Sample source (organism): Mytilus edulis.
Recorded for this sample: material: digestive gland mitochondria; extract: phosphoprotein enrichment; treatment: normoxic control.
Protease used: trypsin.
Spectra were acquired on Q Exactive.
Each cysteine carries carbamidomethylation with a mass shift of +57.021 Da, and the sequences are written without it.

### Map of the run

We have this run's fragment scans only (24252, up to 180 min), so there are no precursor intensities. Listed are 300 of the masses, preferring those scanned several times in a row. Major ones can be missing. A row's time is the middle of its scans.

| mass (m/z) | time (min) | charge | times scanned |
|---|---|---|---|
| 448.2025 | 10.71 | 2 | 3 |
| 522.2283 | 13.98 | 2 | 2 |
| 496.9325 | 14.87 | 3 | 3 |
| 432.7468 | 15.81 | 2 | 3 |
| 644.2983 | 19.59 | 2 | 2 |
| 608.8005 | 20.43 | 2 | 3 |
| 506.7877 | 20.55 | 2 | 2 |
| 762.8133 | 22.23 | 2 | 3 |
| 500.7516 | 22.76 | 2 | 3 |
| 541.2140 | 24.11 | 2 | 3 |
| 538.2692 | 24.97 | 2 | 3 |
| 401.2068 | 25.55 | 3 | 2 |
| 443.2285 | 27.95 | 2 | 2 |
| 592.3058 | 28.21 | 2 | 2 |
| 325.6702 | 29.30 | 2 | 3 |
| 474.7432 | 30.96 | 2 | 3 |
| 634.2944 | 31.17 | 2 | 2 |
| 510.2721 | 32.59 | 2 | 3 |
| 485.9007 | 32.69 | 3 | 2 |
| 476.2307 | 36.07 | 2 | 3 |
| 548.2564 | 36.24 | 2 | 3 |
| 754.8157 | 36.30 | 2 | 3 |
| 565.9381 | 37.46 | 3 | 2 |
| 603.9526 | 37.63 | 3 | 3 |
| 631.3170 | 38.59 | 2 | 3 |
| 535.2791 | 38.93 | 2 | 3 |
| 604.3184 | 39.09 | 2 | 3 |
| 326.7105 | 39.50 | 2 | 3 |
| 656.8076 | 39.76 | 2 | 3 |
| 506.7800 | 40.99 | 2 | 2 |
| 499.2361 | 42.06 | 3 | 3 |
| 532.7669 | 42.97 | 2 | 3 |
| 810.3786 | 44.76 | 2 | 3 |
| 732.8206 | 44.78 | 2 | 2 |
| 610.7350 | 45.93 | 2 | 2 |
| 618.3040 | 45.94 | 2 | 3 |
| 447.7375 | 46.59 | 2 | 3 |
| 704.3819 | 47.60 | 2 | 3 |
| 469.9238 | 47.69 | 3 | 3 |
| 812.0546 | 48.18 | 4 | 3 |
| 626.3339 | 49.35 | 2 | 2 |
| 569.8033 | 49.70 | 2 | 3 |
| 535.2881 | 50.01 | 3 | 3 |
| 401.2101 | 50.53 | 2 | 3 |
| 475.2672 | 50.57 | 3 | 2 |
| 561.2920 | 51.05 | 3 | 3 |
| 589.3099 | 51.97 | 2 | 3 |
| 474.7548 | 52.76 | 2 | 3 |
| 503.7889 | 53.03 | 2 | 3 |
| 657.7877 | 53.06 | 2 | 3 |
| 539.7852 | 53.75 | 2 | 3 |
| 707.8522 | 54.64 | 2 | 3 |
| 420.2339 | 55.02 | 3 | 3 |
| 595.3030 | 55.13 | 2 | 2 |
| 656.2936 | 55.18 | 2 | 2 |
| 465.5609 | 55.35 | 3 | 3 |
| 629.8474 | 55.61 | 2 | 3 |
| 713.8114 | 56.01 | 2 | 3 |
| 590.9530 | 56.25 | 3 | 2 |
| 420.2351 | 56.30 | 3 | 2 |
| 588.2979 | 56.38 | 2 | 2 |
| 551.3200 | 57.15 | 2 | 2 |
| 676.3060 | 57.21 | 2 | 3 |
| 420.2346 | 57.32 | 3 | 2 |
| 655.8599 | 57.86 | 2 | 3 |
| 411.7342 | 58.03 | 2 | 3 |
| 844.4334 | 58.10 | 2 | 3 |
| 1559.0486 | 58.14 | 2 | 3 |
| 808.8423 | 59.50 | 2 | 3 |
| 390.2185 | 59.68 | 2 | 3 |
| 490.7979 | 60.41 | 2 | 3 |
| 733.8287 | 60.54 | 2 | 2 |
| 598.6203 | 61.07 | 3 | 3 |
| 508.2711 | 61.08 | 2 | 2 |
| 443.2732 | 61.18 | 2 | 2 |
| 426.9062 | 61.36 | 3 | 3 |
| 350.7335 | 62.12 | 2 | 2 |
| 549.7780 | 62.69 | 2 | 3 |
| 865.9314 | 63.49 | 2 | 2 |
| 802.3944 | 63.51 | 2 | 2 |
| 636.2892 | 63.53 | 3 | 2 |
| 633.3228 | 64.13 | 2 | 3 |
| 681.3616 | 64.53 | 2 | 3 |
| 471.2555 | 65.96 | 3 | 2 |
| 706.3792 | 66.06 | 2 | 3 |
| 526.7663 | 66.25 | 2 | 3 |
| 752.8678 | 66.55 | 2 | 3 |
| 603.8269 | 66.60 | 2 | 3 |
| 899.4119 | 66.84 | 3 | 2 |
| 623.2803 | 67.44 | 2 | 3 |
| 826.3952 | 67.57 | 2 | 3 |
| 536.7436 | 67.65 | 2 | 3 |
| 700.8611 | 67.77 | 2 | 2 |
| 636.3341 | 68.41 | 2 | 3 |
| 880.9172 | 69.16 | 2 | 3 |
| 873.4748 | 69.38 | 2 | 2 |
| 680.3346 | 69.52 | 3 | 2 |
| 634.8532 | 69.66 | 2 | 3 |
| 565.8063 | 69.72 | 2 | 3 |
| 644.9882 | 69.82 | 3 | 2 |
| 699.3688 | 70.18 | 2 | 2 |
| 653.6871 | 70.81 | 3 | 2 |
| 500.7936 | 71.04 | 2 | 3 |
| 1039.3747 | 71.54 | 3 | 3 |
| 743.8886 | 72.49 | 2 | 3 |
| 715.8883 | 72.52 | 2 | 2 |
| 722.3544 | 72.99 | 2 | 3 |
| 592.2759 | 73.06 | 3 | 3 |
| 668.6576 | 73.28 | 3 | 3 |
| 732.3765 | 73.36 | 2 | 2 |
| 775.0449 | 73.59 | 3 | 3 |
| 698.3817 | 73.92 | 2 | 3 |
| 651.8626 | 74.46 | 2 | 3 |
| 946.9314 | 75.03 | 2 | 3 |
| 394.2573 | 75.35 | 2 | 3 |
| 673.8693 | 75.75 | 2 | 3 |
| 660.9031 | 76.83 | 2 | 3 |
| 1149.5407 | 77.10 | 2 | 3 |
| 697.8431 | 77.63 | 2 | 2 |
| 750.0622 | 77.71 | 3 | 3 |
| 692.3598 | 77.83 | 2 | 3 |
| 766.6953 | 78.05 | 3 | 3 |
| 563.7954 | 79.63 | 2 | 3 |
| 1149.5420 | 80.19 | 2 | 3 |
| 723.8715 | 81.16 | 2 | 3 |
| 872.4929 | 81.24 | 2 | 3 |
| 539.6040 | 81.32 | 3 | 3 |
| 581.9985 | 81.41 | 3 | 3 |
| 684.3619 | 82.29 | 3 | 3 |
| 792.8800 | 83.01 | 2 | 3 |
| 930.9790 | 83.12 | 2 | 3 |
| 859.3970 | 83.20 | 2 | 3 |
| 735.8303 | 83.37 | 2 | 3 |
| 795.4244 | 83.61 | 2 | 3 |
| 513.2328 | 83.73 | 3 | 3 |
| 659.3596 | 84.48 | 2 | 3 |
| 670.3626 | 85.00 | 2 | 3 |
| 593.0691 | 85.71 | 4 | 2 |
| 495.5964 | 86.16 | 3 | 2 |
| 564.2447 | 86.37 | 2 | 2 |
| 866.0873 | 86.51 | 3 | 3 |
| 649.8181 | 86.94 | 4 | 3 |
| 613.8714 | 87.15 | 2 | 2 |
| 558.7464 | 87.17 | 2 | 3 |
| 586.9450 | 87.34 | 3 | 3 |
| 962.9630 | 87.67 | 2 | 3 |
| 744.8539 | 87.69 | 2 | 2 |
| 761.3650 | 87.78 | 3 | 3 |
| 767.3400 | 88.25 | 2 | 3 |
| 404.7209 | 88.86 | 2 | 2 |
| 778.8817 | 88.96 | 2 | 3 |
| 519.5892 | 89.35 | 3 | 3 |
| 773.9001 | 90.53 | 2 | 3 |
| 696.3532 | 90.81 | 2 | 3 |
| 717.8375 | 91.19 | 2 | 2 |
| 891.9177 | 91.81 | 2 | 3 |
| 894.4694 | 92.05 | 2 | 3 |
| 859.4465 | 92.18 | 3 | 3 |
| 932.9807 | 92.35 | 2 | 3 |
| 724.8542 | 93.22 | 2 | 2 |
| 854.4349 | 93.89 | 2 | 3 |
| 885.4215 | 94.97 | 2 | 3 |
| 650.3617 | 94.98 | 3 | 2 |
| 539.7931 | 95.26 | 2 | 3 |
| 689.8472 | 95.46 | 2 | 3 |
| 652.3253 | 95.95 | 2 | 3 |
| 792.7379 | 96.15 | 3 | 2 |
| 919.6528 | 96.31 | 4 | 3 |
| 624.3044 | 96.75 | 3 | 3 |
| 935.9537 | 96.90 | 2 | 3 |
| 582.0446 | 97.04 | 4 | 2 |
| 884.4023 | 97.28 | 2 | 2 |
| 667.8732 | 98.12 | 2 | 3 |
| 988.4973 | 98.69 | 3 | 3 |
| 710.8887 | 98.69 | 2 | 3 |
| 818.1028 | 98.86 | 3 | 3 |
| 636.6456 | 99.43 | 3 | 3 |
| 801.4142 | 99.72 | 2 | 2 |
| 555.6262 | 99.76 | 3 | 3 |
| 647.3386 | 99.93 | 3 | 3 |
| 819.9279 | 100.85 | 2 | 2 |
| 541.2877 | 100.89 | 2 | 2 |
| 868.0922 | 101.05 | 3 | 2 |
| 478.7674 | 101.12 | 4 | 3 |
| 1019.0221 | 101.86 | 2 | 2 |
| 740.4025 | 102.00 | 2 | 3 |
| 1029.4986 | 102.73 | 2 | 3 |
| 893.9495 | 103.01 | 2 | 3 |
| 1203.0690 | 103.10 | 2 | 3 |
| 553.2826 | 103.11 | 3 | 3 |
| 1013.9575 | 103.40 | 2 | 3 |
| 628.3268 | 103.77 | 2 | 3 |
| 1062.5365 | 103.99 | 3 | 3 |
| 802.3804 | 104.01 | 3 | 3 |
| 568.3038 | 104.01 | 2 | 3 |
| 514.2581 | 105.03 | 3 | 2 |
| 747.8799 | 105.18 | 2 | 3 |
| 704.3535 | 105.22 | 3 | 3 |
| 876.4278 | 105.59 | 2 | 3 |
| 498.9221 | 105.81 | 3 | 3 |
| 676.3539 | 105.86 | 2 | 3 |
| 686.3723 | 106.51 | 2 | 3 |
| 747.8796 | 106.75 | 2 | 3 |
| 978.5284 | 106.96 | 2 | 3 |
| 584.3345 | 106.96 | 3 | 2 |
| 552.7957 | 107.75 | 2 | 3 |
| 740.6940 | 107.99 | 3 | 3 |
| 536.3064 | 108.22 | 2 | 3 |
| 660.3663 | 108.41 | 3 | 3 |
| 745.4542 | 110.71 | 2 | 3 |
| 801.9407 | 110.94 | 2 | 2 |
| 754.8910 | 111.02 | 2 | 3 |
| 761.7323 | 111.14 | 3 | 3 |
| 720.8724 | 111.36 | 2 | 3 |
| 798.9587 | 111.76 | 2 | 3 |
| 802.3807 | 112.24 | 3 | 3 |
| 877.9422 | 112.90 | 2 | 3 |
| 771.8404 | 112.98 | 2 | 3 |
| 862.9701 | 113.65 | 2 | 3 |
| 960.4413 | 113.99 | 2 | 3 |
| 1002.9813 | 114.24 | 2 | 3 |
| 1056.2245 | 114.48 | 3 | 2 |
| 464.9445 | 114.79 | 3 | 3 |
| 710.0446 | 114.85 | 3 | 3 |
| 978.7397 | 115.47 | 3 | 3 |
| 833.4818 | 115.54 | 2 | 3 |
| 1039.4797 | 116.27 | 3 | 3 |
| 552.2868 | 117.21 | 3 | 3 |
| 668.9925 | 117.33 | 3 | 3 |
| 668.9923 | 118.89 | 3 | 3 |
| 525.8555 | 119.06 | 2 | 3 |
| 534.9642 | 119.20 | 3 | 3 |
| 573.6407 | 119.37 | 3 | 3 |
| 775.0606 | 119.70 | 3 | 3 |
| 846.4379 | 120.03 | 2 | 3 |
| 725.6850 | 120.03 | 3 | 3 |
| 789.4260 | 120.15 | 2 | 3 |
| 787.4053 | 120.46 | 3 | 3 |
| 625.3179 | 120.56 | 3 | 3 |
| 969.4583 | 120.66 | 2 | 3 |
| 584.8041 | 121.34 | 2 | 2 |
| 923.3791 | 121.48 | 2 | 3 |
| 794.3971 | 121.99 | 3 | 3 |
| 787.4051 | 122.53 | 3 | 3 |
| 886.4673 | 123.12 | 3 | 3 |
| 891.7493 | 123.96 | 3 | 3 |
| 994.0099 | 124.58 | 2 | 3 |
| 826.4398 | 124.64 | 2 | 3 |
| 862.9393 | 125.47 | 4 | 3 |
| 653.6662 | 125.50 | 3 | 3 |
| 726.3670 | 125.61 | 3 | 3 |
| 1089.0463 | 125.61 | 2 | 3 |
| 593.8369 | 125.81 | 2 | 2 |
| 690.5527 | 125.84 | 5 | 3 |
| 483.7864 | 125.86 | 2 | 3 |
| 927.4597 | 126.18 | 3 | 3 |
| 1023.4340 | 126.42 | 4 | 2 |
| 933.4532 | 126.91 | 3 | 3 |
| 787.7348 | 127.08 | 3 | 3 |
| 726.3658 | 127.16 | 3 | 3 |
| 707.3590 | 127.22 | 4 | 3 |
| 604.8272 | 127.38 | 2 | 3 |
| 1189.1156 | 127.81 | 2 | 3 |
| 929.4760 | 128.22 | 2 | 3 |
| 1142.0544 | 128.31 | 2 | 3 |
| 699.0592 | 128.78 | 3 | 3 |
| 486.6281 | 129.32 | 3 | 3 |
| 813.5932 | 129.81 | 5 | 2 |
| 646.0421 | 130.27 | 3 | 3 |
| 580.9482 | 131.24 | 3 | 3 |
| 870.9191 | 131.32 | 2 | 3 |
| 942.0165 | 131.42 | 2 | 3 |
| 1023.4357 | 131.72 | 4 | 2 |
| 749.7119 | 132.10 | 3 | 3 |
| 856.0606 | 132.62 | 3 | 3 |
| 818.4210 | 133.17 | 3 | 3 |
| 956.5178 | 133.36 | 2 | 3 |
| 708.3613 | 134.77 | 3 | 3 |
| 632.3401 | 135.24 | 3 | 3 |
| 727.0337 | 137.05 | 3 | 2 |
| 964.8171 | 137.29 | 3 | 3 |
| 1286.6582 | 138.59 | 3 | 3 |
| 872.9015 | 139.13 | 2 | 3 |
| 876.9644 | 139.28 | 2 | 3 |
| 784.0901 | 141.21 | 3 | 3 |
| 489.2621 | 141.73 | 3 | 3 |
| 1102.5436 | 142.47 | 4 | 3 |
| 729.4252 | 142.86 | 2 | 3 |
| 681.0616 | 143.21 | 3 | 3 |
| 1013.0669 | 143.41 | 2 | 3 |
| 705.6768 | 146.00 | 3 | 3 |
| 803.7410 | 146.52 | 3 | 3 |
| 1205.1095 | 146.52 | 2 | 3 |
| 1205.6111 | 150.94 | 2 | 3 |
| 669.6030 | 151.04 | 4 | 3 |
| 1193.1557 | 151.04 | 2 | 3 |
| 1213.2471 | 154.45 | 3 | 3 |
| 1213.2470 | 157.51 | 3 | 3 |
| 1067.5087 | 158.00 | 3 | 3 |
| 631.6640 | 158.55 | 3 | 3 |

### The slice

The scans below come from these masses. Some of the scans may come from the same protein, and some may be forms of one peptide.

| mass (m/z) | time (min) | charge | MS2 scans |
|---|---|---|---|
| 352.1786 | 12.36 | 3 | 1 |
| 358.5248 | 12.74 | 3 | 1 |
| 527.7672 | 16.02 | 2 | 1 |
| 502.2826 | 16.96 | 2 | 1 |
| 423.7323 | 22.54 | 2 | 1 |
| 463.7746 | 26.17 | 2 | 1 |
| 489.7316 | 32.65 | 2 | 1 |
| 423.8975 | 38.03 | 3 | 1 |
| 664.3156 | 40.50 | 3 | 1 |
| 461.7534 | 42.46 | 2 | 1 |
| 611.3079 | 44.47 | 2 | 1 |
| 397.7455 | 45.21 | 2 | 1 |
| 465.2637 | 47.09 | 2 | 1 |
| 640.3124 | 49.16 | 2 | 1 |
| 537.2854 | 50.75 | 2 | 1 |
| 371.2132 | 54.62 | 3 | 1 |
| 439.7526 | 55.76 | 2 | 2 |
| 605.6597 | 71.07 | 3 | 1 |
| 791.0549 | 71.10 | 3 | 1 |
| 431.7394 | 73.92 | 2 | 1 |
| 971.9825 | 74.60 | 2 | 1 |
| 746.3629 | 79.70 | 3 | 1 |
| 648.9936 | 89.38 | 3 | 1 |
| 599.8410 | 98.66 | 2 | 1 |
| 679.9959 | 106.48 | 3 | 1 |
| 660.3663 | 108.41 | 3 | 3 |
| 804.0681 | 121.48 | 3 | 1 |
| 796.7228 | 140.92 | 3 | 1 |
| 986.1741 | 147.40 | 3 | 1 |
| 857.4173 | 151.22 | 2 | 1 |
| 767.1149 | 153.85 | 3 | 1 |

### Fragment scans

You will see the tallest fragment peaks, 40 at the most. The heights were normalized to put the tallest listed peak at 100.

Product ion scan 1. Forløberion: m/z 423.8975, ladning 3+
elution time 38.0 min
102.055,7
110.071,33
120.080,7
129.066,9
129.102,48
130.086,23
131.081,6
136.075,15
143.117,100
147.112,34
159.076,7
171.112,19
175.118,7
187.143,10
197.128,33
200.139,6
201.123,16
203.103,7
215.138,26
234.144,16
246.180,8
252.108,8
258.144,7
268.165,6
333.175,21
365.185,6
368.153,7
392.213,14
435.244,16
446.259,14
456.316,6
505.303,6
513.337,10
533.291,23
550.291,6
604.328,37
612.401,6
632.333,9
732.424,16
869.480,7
Top candidate: AVTEHNLLSASK (confidence 99%)
Protein: COP9 signalosome complex subunit 4 (MEDL_24758, A0A8S3RWI4)
What each peak is: 143.12 (a2) | 129.10 (y1-H2O) | 147.11 (y1) | 110.07 (imm H) | 130.09 (y1-NH3) | 171.11 (b2) | 435.24 (y8++) | 201.12 (VT internal) | 732.42 (y7) | 234.14 (y2) | 392.21 (y4) | 252.11 (HN internal) | 102.06 (imm E) | 159.08 (SA internal) | 368.15 (TEH internal) | 869.48 (y8) | 550.29 (y10++) | 131.08 (SA-CO internal)

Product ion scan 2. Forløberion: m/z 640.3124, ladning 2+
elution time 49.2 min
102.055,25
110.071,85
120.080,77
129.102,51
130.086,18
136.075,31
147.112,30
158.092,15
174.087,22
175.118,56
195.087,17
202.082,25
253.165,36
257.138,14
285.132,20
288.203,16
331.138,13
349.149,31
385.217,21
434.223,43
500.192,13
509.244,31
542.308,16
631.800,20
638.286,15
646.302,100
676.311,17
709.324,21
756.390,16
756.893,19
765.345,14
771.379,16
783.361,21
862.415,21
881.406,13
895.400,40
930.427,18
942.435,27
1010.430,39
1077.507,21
Top candidate: LRDWAEGNYR (confidence 99%)
Protein: long-chain-fatty-acid--CoA ligase (MEDL_7214, A0A8S3Q9C2)
What each peak is: 175.12 (y1) | 895.40 (y7) | 1010.43 (y8) | 253.17 (b2-NH3) | 509.24 (y4) | 136.08 (imm Y) | 942.44 (b8) | 102.06 (imm E) | 709.32 (y6) | 385.22 (b3) | 631.80 (precursor-NH3++) | 771.38 (b6) | 158.09 (y1-NH3) | 638.29 (y5)

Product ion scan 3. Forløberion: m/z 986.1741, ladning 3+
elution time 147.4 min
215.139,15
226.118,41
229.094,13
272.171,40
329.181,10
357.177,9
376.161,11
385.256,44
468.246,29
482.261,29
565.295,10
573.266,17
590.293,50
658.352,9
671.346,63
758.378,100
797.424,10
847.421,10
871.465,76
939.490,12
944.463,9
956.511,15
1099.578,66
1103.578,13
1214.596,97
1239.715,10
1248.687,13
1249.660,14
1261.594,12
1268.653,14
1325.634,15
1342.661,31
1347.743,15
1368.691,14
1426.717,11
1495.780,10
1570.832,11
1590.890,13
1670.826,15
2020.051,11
Top candidate: TLNNFPLGVDTLTNLQDIDLSGNDLPR with an M+1 precursor (confidence 98%)
Protein: Protein flightless-1 homolog,Protein flightless-1 (MEDL_56595, A0A8S3ULR6)
What each peak is: 758.38 (y7) | 1214.60 (y11) | 871.47 (y8) | 1099.58 (y10) | 671.35 (y6) | 590.29 (b5) | 385.26 (y3) | 272.17 (y2) | 1342.66 (y12) | 482.26 (PLGVD internal) | 573.27 (b5-NH3) | 956.51 (b9) | 215.14 (b2) | 1670.83 (y15) | 1325.63 (y12-NH3) | 1268.65 (b12-NH3) | 229.09 (NN internal) | 939.49 (b9-NH3) | 376.16 (NNF internal) | 329.18 (b3) | 357.18 (LQD internal)

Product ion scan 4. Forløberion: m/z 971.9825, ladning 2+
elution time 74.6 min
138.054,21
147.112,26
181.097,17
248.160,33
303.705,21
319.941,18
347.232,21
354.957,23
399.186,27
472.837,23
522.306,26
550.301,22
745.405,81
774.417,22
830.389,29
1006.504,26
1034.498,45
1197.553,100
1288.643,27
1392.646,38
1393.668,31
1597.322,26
Top candidate: LGIEHGTYYYPTAEVTK with an M+1 precursor (confidence 90%)
Protein: a variant or close relative of DNAJC10 (MEDL_47764, A0A8S3TVC8)
What each peak is: 1197.55 (b10) | 745.41 (y7) | 1034.50 (b9) | 1392.65 (y12) | 248.16 (y2) | 399.19 (PTAE internal) | 147.11 (y1) | 550.30 (b5) | 347.23 (y3)

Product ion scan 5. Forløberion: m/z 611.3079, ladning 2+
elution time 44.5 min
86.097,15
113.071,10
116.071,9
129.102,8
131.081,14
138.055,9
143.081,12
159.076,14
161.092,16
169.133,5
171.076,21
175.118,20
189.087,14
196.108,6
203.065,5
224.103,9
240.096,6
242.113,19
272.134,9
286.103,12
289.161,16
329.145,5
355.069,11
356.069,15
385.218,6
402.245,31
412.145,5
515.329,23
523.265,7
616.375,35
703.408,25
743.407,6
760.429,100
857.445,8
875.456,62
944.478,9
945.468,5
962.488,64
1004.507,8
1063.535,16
Top candidate: ASTSDGSTILNR (confidence 99%)
Protein: COP9 signalosome complex subunit 4 (MEDL_24758, A0A8S3RWI4)
What each peak is: 760.43 (y7) | 962.49 (y9) | 875.46 (y8) | 616.38 (y5) | 402.25 (y3) | 703.41 (y6) | 515.33 (y4) | 171.08 (ST-H2O internal) | 175.12 (y1) | 242.11 (b3-H2O) | 289.16 (y2) | 1063.54 (y10) | 161.09 (ST-CO internal) | 86.10 (imm L/I) | 189.09 (ST internal) | 159.08 (b2) | 131.08 (a2) | 944.48 (y9-H2O) | 272.13 (y2-NH3) | 857.45 (y8-H2O) | 523.27 (y10-H2O++) | 743.41 (y7-NH3) | 385.22 (y3-NH3) | 945.47 (y9-NH3) | 329.15 (b4-H2O) | 203.07 (SD internal)

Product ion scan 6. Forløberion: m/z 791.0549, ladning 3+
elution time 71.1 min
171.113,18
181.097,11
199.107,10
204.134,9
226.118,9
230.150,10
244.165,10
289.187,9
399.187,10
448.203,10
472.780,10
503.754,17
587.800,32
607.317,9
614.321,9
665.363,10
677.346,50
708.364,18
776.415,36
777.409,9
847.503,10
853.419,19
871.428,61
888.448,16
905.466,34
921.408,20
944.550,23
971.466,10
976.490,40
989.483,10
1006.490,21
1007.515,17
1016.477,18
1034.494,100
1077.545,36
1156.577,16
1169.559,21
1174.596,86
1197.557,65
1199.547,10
Top candidate: LGIEHGTYYYPTAEVTKDEGK (confidence 99%)
Protein: a variant or close relative of DNAJC10 (MEDL_47764, A0A8S3TVC8)
What each peak is: 1034.49 (b9) | 1174.60 (y11) | 1197.56 (b10) | 871.43 (b8) | 677.35 (y6) | 976.49 (y9) | 1077.55 (y10) | 776.42 (y7) | 587.80 (y11++) | 1169.56 (a10) | 853.42 (b8-H2O) | 708.36 (b7) | 171.11 (b2) | 1016.48 (b9-H2O) | 1156.58 (y11-H2O) | 181.10 (PT-H2O internal) | 199.11 (PT internal) | 399.19 (PTAE internal) | 448.20 (y4) | 230.15 (TK internal) | 204.13 (y2) | 607.32 (b6)

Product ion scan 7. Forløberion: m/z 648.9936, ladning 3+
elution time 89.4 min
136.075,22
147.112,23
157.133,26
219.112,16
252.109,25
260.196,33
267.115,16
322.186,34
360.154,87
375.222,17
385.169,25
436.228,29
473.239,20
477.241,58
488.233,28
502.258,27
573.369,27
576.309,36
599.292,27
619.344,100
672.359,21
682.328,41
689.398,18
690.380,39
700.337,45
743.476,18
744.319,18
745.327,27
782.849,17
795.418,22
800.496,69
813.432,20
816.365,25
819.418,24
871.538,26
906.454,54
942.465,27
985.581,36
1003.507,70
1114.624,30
Top candidate: ALHNYTLEPSEAPFDLK (confidence 99%)
Protein: Coatomer subunit gamma (MEDL_9905, A0A8S3QIL6)
What each peak is: 619.34 (y5) | 360.15 (PFD internal) | 1003.51 (y9) | 906.45 (y8) | 700.34 (b6) | 682.33 (b6-H2O) | 690.38 (y6) | 322.19 (b3) | 260.20 (y2) | 436.23 (b4) | 502.26 (y9++) | 599.29 (b5) | 942.47 (b8) | 157.13 (a2) | 385.17 (PSEA internal) | 252.11 (HN internal) | 819.42 (y7) | 147.11 (y1) | 136.08 (imm Y) | 795.42 (b7-H2O) | 473.24 (PFDL internal) | 375.22 (y3)

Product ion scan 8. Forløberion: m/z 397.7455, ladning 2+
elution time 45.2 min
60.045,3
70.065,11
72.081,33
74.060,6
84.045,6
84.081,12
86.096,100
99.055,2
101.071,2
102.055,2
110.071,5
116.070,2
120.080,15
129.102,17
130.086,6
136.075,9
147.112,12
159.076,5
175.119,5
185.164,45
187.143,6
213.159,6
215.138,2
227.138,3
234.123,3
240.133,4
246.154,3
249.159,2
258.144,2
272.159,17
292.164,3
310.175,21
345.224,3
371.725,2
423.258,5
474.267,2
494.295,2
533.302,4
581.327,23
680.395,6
Top candidate: LVSALYK with an M+1 precursor (confidence 99%)
Protein: Citrate synthase (MEDL_8294, A0A8S3QET5)
What each peak is: 86.10 (imm L/I) | 185.16 (a2) | 72.08 (imm V) | 581.33 (y5) | 310.18 (y2) | 272.16 (SAL internal) | 129.10 (y1-H2O) | 147.11 (y1) | 84.08 (imm K-NH3) | 136.08 (imm Y) | 213.16 (b2) | 680.40 (y6) | 130.09 (y1-NH3) | 159.08 (SA internal) | 423.26 (y3) | 240.13 (VSA-H2O internal) | 292.16 (y2-H2O) | 60.05 (imm S) | 258.14 (VSA internal) | 494.30 (y4)

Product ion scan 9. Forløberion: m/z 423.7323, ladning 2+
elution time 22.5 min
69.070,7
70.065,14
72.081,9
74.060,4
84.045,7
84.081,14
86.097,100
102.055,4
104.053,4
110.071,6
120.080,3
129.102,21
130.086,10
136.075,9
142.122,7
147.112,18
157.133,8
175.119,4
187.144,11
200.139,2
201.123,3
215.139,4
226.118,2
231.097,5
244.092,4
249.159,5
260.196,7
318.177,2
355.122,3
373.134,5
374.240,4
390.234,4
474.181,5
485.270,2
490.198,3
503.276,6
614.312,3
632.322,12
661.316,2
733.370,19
Top candidate: ITEENIK (confidence 99%)
Protein: RNA helicase (MEDL_2870, A0A8S3PUI8)
What each peak is: 86.10 (imm L/I) | 129.10 (y1-H2O) | 733.37 (y6) | 147.11 (y1) | 84.08 (imm K-NH3) | 632.32 (y5) | 187.14 (a2) | 130.09 (y1-NH3) | 84.05 (imm E-H2O) | 260.20 (y2) | 503.28 (y4) | 474.18 (TEEN internal) | 373.13 (EEN internal) | 231.10 (TE internal) | 215.14 (b2) | 244.09 (EN internal) | 374.24 (y3) | 102.06 (imm E) | 74.06 (imm T) | 355.12 (EEN-H2O internal) | 614.31 (y5-H2O) | 485.27 (y4-H2O)

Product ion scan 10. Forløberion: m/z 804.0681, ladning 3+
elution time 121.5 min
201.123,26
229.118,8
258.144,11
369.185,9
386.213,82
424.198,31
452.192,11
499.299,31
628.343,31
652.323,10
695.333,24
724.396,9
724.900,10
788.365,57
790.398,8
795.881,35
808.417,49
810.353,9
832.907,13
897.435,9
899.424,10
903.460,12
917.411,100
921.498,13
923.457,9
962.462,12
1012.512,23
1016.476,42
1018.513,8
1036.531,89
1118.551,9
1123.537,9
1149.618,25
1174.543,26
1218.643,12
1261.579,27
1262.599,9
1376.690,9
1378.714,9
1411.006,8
Top candidate: LLTHDDLLDLSGTVECELPNR (confidence 99%)
Protein: Phospholipid-transporting ATPase (MEDL_10727, A0A8S3QKG6)
What each peak is: 917.41 (y7) | 1036.53 (b9) | 386.21 (y3) | 788.37 (y6) | 808.42 (b7) | 1016.48 (y8) | 499.30 (y4) | 628.34 (y5) | 1261.58 (y11) | 1174.54 (y10) | 201.12 (LS internal) | 1149.62 (b10) | 695.33 (b6) | 921.50 (b8) | 1218.64 (b11-H2O) | 258.14 (LSG internal) | 1118.55 (b20++) | 369.19 (y3-NH3) | 1376.69 (b13-H2O) | 229.12 (DL internal) | 1018.51 (b9-H2O) | 790.40 (b7-H2O)

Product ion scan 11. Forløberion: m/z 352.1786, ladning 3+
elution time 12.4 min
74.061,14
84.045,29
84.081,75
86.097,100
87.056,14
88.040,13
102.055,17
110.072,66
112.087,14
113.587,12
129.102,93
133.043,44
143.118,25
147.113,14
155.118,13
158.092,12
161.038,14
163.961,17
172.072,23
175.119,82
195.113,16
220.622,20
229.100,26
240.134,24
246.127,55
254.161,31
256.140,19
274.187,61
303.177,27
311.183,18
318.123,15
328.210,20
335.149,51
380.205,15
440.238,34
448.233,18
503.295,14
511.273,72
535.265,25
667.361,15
Top candidate: CLNGVAHQR (confidence 99%)
Protein: Transmembrane protein 120B,Transmembrane protein 120 homolog,Transmembrane protein 120B-B,Transmembrane protein 120A,Transmembrane protein 120B-A (MEDL_9252, A0A8S3QC25)
What each peak is: 86.10 (imm L/I) | 175.12 (y1) | 511.27 (y4) | 110.07 (imm H) | 246.13 (a2) | 133.04 (a1) | 440.24 (y3) | 84.05 (imm Q-NH3) | 303.18 (y2) | 172.07 (NG internal) | 220.62 (y3++) | 256.14 (y4++) | 667.36 (y6) | 87.06 (imm N) | 112.09 (imm R-NH3) | 158.09 (y1-NH3)

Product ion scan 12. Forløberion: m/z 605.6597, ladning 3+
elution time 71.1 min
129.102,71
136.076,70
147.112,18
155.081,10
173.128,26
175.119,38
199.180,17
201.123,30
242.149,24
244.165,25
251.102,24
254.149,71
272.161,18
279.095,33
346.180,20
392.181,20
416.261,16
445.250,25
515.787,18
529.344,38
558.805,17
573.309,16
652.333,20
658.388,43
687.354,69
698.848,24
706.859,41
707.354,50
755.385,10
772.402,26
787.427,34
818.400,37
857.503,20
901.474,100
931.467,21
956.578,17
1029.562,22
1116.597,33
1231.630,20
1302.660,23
Top candidate: ASLLQADSKNEELQIR (confidence 99%)
Protein: COP9 signalosome complex subunit 4 (MEDL_24758, A0A8S3RWI4)
What each peak is: 901.47 (y7) | 254.15 (b3-H2O) | 707.35 (y12-NH3++) | 658.39 (y5) | 706.86 (y12-H2O++) | 175.12 (y1) | 529.34 (y4) | 787.43 (y6) | 1116.60 (y9) | 201.12 (SL internal) | 173.13 (SL-CO internal) | 772.40 (y13++) | 244.17 (a3) | 242.15 (LQ internal) | 1302.66 (y11) | 1029.56 (y8) | 1231.63 (y10) | 272.16 (b3) | 558.81 (y9++) | 416.26 (y3) | 755.39 (b14-H2O++)

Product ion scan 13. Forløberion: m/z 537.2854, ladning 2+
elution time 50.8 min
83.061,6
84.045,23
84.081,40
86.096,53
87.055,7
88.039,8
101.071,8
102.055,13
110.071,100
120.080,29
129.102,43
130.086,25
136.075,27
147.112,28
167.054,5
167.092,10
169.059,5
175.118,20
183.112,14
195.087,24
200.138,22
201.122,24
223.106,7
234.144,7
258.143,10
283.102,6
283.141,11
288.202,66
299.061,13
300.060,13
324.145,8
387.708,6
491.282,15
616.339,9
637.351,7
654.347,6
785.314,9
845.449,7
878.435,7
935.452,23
Top candidate: EVAHFTLEK (confidence 99%)
Protein: COP9 signalosome complex subunit 4 (MEDL_24758, A0A8S3RWI4)
What each peak is: 110.07 (imm H) | 86.10 (imm L/I) | 129.10 (y1-H2O) | 84.08 (imm K-NH3) | 120.08 (imm F) | 147.11 (y1) | 130.09 (y1-NH3) | 201.12 (a2) | 84.05 (imm E-H2O) | 102.06 (a1) | 258.14 (y2-H2O) | 637.35 (y5) | 845.45 (y7) | 387.71 (y6++)

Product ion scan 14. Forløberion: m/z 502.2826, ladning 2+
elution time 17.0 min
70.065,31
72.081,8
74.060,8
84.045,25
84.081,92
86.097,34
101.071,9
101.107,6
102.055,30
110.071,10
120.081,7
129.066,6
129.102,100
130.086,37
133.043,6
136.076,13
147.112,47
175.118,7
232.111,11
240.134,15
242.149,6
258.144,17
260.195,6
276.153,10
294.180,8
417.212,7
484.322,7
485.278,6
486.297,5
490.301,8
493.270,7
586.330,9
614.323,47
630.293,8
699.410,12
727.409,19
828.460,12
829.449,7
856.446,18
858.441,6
Top candidate: KQEQPVFK (confidence 70%)
Protein: POR (MEDL_17426, A0A8S3RCN0), if the peptide is right
What each peak is: 129.10 (y1-H2O) | 84.08 (imm K-NH3) | 147.11 (y1) | 130.09 (y1-NH3) | 70.07 (imm P) | 102.06 (imm E) | 84.05 (imm E-H2O) | 240.13 (b2-NH3) | 101.07 (imm Q) | 294.18 (y2) | 490.30 (y4) | 72.08 (imm V) | 493.27 (precursor-H2O++) | 120.08 (imm F) | 101.11 (a1) | 858.44 (y7-NH3)

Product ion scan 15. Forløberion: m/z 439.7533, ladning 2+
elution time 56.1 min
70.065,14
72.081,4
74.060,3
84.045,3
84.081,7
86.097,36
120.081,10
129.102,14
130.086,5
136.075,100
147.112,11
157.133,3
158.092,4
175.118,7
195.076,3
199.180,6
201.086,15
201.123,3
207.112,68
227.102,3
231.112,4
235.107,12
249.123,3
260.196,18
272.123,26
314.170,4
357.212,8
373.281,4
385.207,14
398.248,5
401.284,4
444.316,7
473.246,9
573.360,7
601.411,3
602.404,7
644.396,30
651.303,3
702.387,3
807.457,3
Top candidate: AYAEAILK (confidence 99%)
Protein: 15-hydroxyprostaglandin dehydrogenase [NAD(+)] (MEDL_37075, A0A8S3SW44)
What each peak is: 136.08 (imm Y) | 207.11 (a2) | 86.10 (imm L/I) | 644.40 (y6) | 272.12 (AEA internal) | 260.20 (y2) | 201.09 (AE internal) | 129.10 (y1-H2O) | 385.21 (AEAI internal) | 235.11 (b2) | 147.11 (y1) | 573.36 (y5) | 444.32 (y4) | 84.08 (imm K-NH3) | 130.09 (y1-NH3) | 314.17 (EAI internal) | 373.28 (y3) | 84.05 (imm E-H2O) | 807.46 (y7)

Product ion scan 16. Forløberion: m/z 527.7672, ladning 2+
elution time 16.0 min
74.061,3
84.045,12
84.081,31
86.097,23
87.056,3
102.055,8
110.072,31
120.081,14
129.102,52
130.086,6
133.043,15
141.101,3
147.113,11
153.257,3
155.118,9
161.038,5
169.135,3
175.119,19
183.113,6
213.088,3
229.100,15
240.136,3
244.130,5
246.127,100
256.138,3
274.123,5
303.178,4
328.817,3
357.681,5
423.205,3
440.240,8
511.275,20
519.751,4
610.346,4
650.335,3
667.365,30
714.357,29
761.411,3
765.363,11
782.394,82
Same neutral mass as scan 11, in a different charge state, but 4 min later. The peaks in common include that scan's y1, y2, y3, y4, y4++ and y6.
Top candidate: CLNGVAHQR (confidence 90%)
Protein: Transmembrane protein 120B,Transmembrane protein 120 homolog,Transmembrane protein 120B-B,Transmembrane protein 120A,Transmembrane protein 120B-A (MEDL_9252, A0A8S3QC25)
What each peak is: 246.13 (a2) | 110.07 (imm H) | 667.37 (y6) | 86.10 (imm L/I) | 511.28 (y4) | 175.12 (y1) | 133.04 (a1) | 84.05 (imm Q-NH3) | 440.24 (y3) | 274.12 (b2) | 610.35 (y5) | 303.18 (y2) | 87.06 (imm N) | 650.34 (y6-NH3) | 256.14 (y4++)

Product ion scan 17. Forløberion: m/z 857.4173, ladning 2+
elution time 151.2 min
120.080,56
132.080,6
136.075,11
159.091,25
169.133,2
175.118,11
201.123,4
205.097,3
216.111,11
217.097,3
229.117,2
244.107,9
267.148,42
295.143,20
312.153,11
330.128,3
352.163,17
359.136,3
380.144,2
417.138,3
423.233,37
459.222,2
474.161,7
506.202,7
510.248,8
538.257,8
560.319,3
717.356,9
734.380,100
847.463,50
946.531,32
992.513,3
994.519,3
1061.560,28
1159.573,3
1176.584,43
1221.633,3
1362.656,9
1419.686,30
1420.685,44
Top candidate: FFGWDDVLPVDFTR (confidence 99%)
Protein: Protein flightless-1 homolog,Protein flightless-1 (MEDL_56595, A0A8S3ULR6)
What each peak is: 734.38 (y6) | 120.08 (imm F) | 847.46 (y7) | 1420.69 (y12 isotope) | 267.15 (a2) | 423.23 (y3) | 946.53 (y8) | 1419.69 (y12) | 1061.56 (y9) | 159.09 (imm W) | 295.14 (b2) | 352.16 (b3) | 175.12 (y1) | 312.15 (PVD internal) | 216.11 (GW-CO internal) | 717.36 (y6-NH3) | 244.11 (GW internal) | 1362.66 (y11) | 538.26 (y4) | 506.20 (FGWD internal) | 474.16 (GWDD internal) | 417.14 (WDD internal) | 330.13 (DDV internal) | 359.14 (GWD internal) | 205.10 (FG internal) | 459.22 (PVDF internal)

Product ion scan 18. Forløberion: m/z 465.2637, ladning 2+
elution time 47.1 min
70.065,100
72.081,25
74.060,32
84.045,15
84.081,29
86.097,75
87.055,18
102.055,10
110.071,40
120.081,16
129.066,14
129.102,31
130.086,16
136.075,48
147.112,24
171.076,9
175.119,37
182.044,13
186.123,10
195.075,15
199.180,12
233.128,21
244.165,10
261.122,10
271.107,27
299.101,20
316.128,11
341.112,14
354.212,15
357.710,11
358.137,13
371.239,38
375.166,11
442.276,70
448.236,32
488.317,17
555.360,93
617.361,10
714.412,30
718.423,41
Top candidate: NPYLAPVR (confidence 99%)
Protein: POR (MEDL_17426, A0A8S3RCN0)
What each peak is: 70.07 (imm P) | 555.36 (y5) | 86.10 (imm L/I) | 442.28 (y4) | 136.08 (imm Y) | 718.42 (y6) | 371.24 (y3) | 175.12 (y1) | 72.08 (imm V) | 233.13 (PY-CO internal) | 87.06 (a1) | 354.21 (y3-NH3) | 195.08 (b2-NH3) | 358.14 (b3-NH3) | 375.17 (b3) | 261.12 (PY internal)

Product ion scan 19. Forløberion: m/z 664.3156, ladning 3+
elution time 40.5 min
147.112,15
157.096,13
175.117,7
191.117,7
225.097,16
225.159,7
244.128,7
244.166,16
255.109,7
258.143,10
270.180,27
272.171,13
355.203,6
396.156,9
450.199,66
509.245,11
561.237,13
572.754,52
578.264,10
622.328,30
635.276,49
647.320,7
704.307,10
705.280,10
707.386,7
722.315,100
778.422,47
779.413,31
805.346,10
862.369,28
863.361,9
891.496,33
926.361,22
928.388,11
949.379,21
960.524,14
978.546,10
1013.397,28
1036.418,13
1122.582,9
Top candidate: GVLISHGNLSSGM(ox)SGQCE(me)K (confidence 90%)
Protein: long-chain-fatty-acid--CoA ligase (MEDL_7214, A0A8S3Q9C2)
What each peak is: 722.32 (y6) | 450.20 (y3) | 635.28 (y5) | 778.42 (b8) | 891.50 (b9) | 862.37 (y8-CH4SO) | 1013.40 (y9) | 270.18 (b3) | 926.36 (y8) | 225.10 (SH internal) | 147.11 (y1) | 960.52 (b10-H2O) | 561.24 (y4-NH3) | 157.10 (b2) | 978.55 (b10) | 705.28 (y6-NH3) | 805.35 (y7-CH4SO) | 704.31 (y6-H2O) | 578.26 (y4) | 1122.58 (b12)

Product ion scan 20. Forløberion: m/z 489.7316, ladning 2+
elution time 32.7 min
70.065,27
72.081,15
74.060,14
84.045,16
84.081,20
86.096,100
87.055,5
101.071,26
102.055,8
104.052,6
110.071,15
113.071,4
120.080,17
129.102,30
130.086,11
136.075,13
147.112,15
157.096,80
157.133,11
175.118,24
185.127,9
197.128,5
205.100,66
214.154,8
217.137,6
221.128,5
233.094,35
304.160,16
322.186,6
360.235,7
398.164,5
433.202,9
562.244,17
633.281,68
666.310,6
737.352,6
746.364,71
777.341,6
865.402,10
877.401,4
Top candidate: TMIAEEER (confidence 99%)
Protein: COP9 signalosome complex subunit 4 (MEDL_24758, A0A8S3RWI4)
What each peak is: 86.10 (imm L/I) | 746.36 (y6) | 633.28 (y5) | 205.10 (a2) | 233.09 (b2) | 175.12 (y1) | 562.24 (y4) | 84.05 (imm E-H2O) | 304.16 (y2) | 74.06 (a1) | 157.13 (IA-CO internal) | 185.13 (IA internal) | 433.20 (y3) | 102.06 (imm E) | 104.05 (imm M) | 877.40 (y7)

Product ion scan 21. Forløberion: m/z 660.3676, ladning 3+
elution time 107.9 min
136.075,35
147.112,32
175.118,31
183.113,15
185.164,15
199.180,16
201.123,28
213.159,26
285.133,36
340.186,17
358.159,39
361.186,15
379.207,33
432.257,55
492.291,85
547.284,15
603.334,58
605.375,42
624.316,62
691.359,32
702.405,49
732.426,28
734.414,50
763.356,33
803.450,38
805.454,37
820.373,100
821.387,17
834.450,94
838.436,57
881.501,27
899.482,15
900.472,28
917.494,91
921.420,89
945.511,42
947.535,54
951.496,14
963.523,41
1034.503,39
Top candidate: GALHLIEATGVNTVEEVVK (confidence 99%)
Protein: 15-hydroxyprostaglandin dehydrogenase [NAD(+)] (MEDL_37075, A0A8S3SW44)
What each peak is: 917.49 (y8) | 492.29 (b5) | 603.33 (y5) | 734.41 (b7) | 702.41 (y6) | 605.38 (b6) | 945.51 (b10-H2O) | 963.52 (b10) | 358.16 (VEE internal) | 803.45 (y7) | 805.45 (b8) | 379.21 (b4) | 147.11 (y1) | 900.47 (y8-NH3) | 899.48 (y8-H2O)

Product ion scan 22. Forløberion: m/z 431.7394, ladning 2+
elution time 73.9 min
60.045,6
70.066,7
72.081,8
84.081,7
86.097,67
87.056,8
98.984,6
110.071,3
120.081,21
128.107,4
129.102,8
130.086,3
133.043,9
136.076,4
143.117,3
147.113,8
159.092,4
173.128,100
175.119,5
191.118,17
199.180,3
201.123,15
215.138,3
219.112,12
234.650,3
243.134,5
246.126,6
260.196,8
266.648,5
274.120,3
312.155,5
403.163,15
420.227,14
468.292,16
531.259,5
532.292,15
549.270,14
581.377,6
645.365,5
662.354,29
Top candidate: SLLECLK (confidence 99%)
Protein: non-specific protein-tyrosine kinase (MEDL_1664, A0A8S3PQR1)
What each peak is: 173.13 (a2) | 86.10 (imm L/I) | 662.35 (y5) | 201.12 (b2) | 403.16 (LEC internal) | 420.23 (y3) | 549.27 (y4) | 133.04 (imm C(cam)) | 147.11 (y1) | 260.20 (y2) | 129.10 (y1-H2O) | 84.08 (imm K-NH3) | 246.13 (CL-CO internal) | 60.05 (a1) | 243.13 (LE internal) | 531.26 (y4-H2O) | 215.14 (LE-CO internal) | 130.09 (y1-NH3) | 274.12 (CL internal)

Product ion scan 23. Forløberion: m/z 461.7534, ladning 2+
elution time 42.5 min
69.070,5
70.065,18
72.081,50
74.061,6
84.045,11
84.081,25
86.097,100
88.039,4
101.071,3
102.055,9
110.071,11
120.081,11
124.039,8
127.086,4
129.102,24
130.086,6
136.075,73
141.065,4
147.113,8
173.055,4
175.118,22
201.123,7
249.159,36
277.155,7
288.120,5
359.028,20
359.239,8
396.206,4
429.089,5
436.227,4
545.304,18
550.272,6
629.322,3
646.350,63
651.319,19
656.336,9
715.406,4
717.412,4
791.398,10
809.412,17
Top candidate: IYTGEIAR (confidence 99%)
Protein: POR (MEDL_17426, A0A8S3RCN0)
What each peak is: 86.10 (imm L/I) | 136.08 (imm Y) | 646.35 (y6) | 249.16 (a2) | 175.12 (y1) | 545.30 (y5) | 809.41 (y7) | 84.05 (imm E-H2O) | 791.40 (y7-H2O) | 102.06 (imm E) | 359.24 (y3) | 277.16 (b2) | 74.06 (imm T) | 288.12 (TGE internal) | 396.21 (y7-H2O++) | 629.32 (y6-NH3)

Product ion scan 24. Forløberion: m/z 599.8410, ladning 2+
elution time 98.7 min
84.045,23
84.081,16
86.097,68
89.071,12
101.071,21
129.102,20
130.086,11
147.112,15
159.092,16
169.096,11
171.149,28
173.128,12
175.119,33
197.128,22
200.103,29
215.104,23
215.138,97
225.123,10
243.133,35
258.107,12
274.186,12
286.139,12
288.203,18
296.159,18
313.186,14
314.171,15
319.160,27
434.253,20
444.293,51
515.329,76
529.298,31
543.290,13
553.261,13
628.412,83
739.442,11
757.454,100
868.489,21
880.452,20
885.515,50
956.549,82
Top candidate: ELAQELAGVIR (confidence 99%)
Protein: DNAJC10 (MEDL_47764, A0A8S3TVC8)
What each peak is: 757.45 (y7) | 215.14 (a2) | 628.41 (y6) | 956.55 (y9) | 515.33 (y5) | 86.10 (imm L/I) | 444.29 (y4) | 885.52 (y8) | 243.13 (b2) | 175.12 (y1) | 200.10 (AQ internal) | 84.05 (imm E-H2O) | 868.49 (y8-NH3) | 101.07 (imm Q) | 434.25 (y8-H2O++) | 288.20 (y2) | 296.16 (b3-H2O) | 314.17 (b3) | 313.19 (LAQ internal) | 553.26 (b5-H2O) | 258.11 (QE internal) | 739.44 (y7-H2O) | 225.12 (b2-H2O)

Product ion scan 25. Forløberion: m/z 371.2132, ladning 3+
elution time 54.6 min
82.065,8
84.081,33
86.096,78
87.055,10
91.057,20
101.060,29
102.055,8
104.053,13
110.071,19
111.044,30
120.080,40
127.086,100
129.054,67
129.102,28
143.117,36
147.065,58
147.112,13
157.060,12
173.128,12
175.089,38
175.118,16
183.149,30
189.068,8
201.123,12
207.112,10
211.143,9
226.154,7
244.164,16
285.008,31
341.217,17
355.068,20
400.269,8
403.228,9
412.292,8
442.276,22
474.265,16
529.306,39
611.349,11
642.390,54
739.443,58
Top candidate: AMGLPLERPK (confidence 99%)
Protein: Citrate synthase (MEDL_8294, A0A8S3QET5)
What each peak is: 86.10 (imm L/I) | 739.44 (y6) | 642.39 (y5) | 529.31 (y4) | 175.09 (a2) | 84.08 (imm K-NH3) | 129.10 (y1-H2O) | 244.16 (y2) | 104.05 (imm M) | 147.11 (y1) | 400.27 (y3) | 102.06 (imm E) | 226.15 (y2-H2O)

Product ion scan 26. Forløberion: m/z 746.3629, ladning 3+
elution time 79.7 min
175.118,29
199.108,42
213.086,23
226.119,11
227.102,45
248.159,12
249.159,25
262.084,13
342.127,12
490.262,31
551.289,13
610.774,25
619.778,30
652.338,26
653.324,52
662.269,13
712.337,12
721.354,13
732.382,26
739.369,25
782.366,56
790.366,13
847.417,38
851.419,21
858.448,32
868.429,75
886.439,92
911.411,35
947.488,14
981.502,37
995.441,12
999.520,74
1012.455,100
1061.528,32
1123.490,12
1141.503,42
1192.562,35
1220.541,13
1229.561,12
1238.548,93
Top candidate: GVSLGHTSFIPETEEYNQTK (confidence 99%)
Protein: YME1 (MEDL_1413, A0A8S3PPS5)
What each peak is: 1012.46 (y8) | 1238.55 (y10) | 886.44 (b9) | 868.43 (b9-H2O) | 999.52 (b10) | 782.37 (y6) | 653.32 (y5) | 227.10 (PE internal) | 199.11 (PE-CO internal) | 1141.50 (y9) | 981.50 (b10-H2O) | 911.41 (y7) | 858.45 (a9) | 490.26 (y4) | 619.78 (y10++) | 652.34 (b7) | 610.77 (y10-H2O++) | 739.37 (b8) | 1220.54 (y10-H2O) | 551.29 (b6) | 721.35 (b8-H2O) | 248.16 (y2) | 1123.49 (y9-H2O) | 226.12 (b3-H2O)

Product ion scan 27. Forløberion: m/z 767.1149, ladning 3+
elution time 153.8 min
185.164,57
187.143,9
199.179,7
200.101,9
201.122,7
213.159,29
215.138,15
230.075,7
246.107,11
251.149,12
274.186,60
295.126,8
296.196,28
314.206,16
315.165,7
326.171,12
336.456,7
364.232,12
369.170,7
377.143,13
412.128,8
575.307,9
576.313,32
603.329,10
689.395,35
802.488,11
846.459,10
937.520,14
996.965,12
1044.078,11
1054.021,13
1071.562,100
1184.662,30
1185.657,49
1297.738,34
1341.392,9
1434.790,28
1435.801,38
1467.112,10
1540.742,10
Top candidate: LVTLPDILHLLPELETLDVR (confidence 90%)
Protein: Protein flightless-1 homolog,Protein flightless-1 (MEDL_56595, A0A8S3ULR6)
What each peak is: 1071.56 (y9) | 274.19 (y2) | 185.16 (a2) | 1435.80 (y12 isotope) | 689.40 (PDILHL internal) | 1297.74 (y11) | 576.31 (PDILH internal) | 213.16 (b2) | 1434.79 (y12) | 296.20 (b3-H2O) | 314.21 (b3) | 215.14 (TL internal) | 364.23 (ILH internal) | 326.17 (LPD internal) | 251.15 (LH internal) | 1044.08 (y18++) | 187.14 (TL-CO internal) | 201.12 (VT internal)

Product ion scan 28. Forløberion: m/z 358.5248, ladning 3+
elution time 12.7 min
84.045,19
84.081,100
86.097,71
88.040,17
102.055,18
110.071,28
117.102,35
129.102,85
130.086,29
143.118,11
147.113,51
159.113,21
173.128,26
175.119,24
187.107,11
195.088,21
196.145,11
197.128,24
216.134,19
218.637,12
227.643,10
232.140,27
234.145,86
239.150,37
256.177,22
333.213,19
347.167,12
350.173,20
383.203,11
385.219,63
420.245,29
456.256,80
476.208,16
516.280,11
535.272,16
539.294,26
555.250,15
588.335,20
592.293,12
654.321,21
Top candidate: VREPGDSVSK (confidence 99%)
Protein: Coatomer subunit gamma (MEDL_9905, A0A8S3QIL6)
What each peak is: 84.08 (imm K-NH3) | 234.15 (y2) | 129.10 (y1-H2O) | 385.22 (b3) | 147.11 (y1) | 239.15 (b2-NH3) | 420.25 (y4) | 130.09 (y1-NH3) | 539.29 (b5) | 256.18 (b2) | 654.32 (b6) | 333.21 (y3) | 216.13 (y2-H2O) | 84.05 (imm E-H2O) | 102.06 (imm E) | 88.04 (imm D) | 535.27 (y5) | 592.29 (y6) | 383.20 (REP internal)

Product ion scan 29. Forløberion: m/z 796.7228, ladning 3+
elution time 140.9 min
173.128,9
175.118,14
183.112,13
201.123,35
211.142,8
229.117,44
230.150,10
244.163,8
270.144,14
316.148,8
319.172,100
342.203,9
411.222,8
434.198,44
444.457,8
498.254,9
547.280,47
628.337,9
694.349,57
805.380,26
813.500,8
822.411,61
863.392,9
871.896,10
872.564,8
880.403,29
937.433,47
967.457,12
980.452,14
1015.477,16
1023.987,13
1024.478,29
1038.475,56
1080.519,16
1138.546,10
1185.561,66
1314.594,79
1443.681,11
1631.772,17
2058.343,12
Top candidate: LDLSSLESTKEFTDQFIDSGR (confidence 99%)
Protein: RDH12 (MEDL_67729, A0A8S3VI69)
What each peak is: 319.17 (y3) | 1314.59 (y11) | 1185.56 (y10) | 822.41 (y7) | 694.35 (y6) | 1038.48 (y9) | 547.28 (y5) | 937.43 (y8) | 229.12 (b2) | 434.20 (y4) | 201.12 (a2) | 880.40 (y15++) | 805.38 (y7-NH3) | 1015.48 (y18-NH3++) | 1080.52 (y19++) | 175.12 (y1) | 980.45 (y17++) | 1023.99 (y18++) | 871.90 (y15-NH3++) | 230.15 (TK internal) | 498.25 (b5-H2O) | 342.20 (b3) | 316.15 (DLS internal) | 411.22 (b4-H2O)

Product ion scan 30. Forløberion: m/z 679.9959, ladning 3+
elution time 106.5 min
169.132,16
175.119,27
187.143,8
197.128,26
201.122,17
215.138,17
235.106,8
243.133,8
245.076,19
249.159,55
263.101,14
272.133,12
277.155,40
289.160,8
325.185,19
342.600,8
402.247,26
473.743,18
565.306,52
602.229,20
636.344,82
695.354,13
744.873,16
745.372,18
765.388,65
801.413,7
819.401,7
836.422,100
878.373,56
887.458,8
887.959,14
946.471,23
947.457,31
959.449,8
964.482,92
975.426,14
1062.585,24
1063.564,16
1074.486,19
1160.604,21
Top candidate: LYLEDEDPVQAEAYINR (confidence 99%)
Protein: COP9 signalosome complex subunit 4 (MEDL_24758, A0A8S3RWI4)
What each peak is: 836.42 (y7) | 964.48 (y8) | 636.34 (y5) | 765.39 (y6) | 878.37 (b7) | 249.16 (a2) | 565.31 (y4) | 277.16 (b2) | 947.46 (y8-NH3) | 175.12 (y1) | 402.25 (y3) | 197.13 (PV internal) | 946.47 (y8-H2O) | 1160.60 (y10) | 325.19 (PVQ internal) | 1074.49 (b9) | 245.08 (ED internal) | 473.74 (y8-H2O++) | 215.14 (LE-CO internal) | 1063.56 (y9) | 169.13 (PV-CO internal) | 975.43 (b8) | 272.13 (y2-NH3) | 235.11 (AY internal) | 243.13 (LE internal) | 289.16 (y2) | 819.40 (y7-NH3)

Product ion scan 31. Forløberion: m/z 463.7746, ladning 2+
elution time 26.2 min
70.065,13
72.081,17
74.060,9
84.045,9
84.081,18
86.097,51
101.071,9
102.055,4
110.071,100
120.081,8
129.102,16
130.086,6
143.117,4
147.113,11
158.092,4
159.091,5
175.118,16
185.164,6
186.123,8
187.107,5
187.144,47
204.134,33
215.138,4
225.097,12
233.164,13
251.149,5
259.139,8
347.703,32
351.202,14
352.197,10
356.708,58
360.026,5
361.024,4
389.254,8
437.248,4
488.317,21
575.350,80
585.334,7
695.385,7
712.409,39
Top candidate: TLHSILSR (confidence 95%)
Protein: Polypeptide N-acetylgalactosaminyltransferase (MEDL_51487, A0A8S3U6F2)
What each peak is: 110.07 (imm H) | 575.35 (y5) | 356.71 (y6++) | 86.10 (imm L/I) | 187.14 (a2) | 712.41 (y6) | 347.70 (y6-H2O++) | 488.32 (y4) | 175.12 (y1) | 225.10 (HS internal) | 352.20 (b3) | 74.06 (a1) | 695.39 (y6-NH3) | 251.15 (LH internal) | 158.09 (y1-NH3) | 215.14 (b2)

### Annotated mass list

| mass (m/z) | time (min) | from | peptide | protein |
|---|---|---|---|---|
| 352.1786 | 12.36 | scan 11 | CLNGVAHQR | Transmembrane protein 120B,Transmembrane protein 120 homolog,Transmembrane protein 120B-B,Transmembrane protein 120A,Transmembrane protein 120B-A (A0A8S3QC25) |
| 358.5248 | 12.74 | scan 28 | VREPGDSVSK | Coatomer subunit gamma (A0A8S3QIL6) |
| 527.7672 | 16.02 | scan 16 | CLNGVAHQR | Transmembrane protein 120B,Transmembrane protein 120 homolog,Transmembrane protein 120B-B,Transmembrane protein 120A,Transmembrane protein 120B-A (A0A8S3QC25) |
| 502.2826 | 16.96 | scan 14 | KQEQPVFK (uncertain) | POR (A0A8S3RCN0), if the peptide is right |
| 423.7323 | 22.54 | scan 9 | ITEENIK | RNA helicase (A0A8S3PUI8) |
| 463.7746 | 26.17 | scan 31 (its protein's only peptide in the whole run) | TLHSILSR | Polypeptide N-acetylgalactosaminyltransferase (A0A8S3U6F2) (rests on one peptide) |
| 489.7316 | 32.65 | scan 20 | TMIAEEER | COP9 signalosome complex subunit 4 (A0A8S3RWI4) |
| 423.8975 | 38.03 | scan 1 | AVTEHNLLSASK | COP9 signalosome complex subunit 4 (A0A8S3RWI4) |
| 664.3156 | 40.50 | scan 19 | GVLISHGNLSSGM(ox)SGQCE(me)K | long-chain-fatty-acid--CoA ligase (A0A8S3Q9C2) |
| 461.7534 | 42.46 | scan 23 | IYTGEIAR | POR (A0A8S3RCN0) |
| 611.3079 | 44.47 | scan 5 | ASTSDGSTILNR | COP9 signalosome complex subunit 4 (A0A8S3RWI4) |
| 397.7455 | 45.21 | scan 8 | LVSALYK with an M+1 precursor | Citrate synthase (A0A8S3QET5) |
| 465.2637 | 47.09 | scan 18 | NPYLAPVR | POR (A0A8S3RCN0) |
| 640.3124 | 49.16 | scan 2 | LRDWAEGNYR | long-chain-fatty-acid--CoA ligase (A0A8S3Q9C2) |
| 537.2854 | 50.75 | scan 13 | EVAHFTLEK | COP9 signalosome complex subunit 4 (A0A8S3RWI4) |
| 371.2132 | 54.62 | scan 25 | AMGLPLERPK | Citrate synthase (A0A8S3QET5) |
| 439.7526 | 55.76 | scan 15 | AYAEAILK | 15-hydroxyprostaglandin dehydrogenase [NAD(+)] (A0A8S3SW44) |
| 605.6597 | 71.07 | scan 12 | ASLLQADSKNEELQIR | COP9 signalosome complex subunit 4 (A0A8S3RWI4) |
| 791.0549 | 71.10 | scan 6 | LGIEHGTYYYPTAEVTKDEGK | a variant or close relative of DNAJC10 (A0A8S3TVC8) |
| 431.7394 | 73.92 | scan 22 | SLLECLK | non-specific protein-tyrosine kinase (A0A8S3PQR1) |
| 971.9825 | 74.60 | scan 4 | LGIEHGTYYYPTAEVTK with an M+1 precursor | a variant or close relative of DNAJC10 (A0A8S3TVC8) |
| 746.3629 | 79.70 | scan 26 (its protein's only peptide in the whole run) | GVSLGHTSFIPETEEYNQTK | YME1 (A0A8S3PPS5) (rests on one peptide) |
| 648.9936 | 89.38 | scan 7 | ALHNYTLEPSEAPFDLK | Coatomer subunit gamma (A0A8S3QIL6) |
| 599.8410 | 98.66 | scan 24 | ELAQELAGVIR | DNAJC10 (A0A8S3TVC8) |
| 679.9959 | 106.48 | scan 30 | LYLEDEDPVQAEAYINR | COP9 signalosome complex subunit 4 (A0A8S3RWI4) |
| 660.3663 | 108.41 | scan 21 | GALHLIEATGVNTVEEVVK | 15-hydroxyprostaglandin dehydrogenase [NAD(+)] (A0A8S3SW44) |
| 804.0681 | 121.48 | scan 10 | LLTHDDLLDLSGTVECELPNR | Phospholipid-transporting ATPase (A0A8S3QKG6) |
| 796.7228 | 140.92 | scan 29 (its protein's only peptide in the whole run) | LDLSSLESTKEFTDQFIDSGR | RDH12 (A0A8S3VI69) (rests on one peptide) |
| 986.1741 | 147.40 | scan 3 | TLNNFPLGVDTLTNLQDIDLSGNDLPR with an M+1 precursor | Protein flightless-1 homolog,Protein flightless-1 (A0A8S3ULR6) |
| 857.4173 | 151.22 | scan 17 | FFGWDDVLPVDFTR | Protein flightless-1 homolog,Protein flightless-1 (A0A8S3ULR6) |
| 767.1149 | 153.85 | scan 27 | LVTLPDILHLLPELETLDVR | Protein flightless-1 homolog,Protein flightless-1 (A0A8S3ULR6) |

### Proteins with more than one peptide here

- Scans 1, 5, 12, 13, 20 and 30: 6 peptides of COP9 signalosome complex subunit 4 (MEDL_24758, A0A8S3RWI4). These scans cover residues 596-604, 667-699, 728-735 and 804-827 of its 920 residues.
- Scans 2 and 19: 2 peptides of long-chain-fatty-acid--CoA ligase (MEDL_7214, A0A8S3Q9C2). These scans cover residues 284-302 and 496-505 of its 706 residues.
- Scans 3, 17 and 27: 3 peptides of Protein flightless-1 homolog,Protein flightless-1 (MEDL_56595, A0A8S3ULR6). These scans cover residues 881-907, 1022-1041 and 1488-1501 of its 1738 residues.
- Scans 4, 6 and 24: 3 peptides of DNAJC10 (MEDL_47764, A0A8S3TVC8) or of its close relatives.
- Scans 7 and 28: 2 peptides of Coatomer subunit gamma (MEDL_9905, A0A8S3QIL6). These scans cover residues 561-577 and 591-600 of its 874 residues.
- Scans 8 and 25: 2 peptides of Citrate synthase (MEDL_8294, A0A8S3QET5). These scans cover residues 380-386 and 445-454 of its 469 residues.
- Scans 15 and 21: 2 peptides of 15-hydroxyprostaglandin dehydrogenase [NAD(+)] (MEDL_37075, A0A8S3SW44). These scans cover residues 20-27 and 213-231 of its 267 residues.
- Scans 18 and 23: 2 peptides of POR (MEDL_17426, A0A8S3RCN0). These scans cover residues 265-272 and 287-294 of its 469 residues. Scan 14 may belong here too.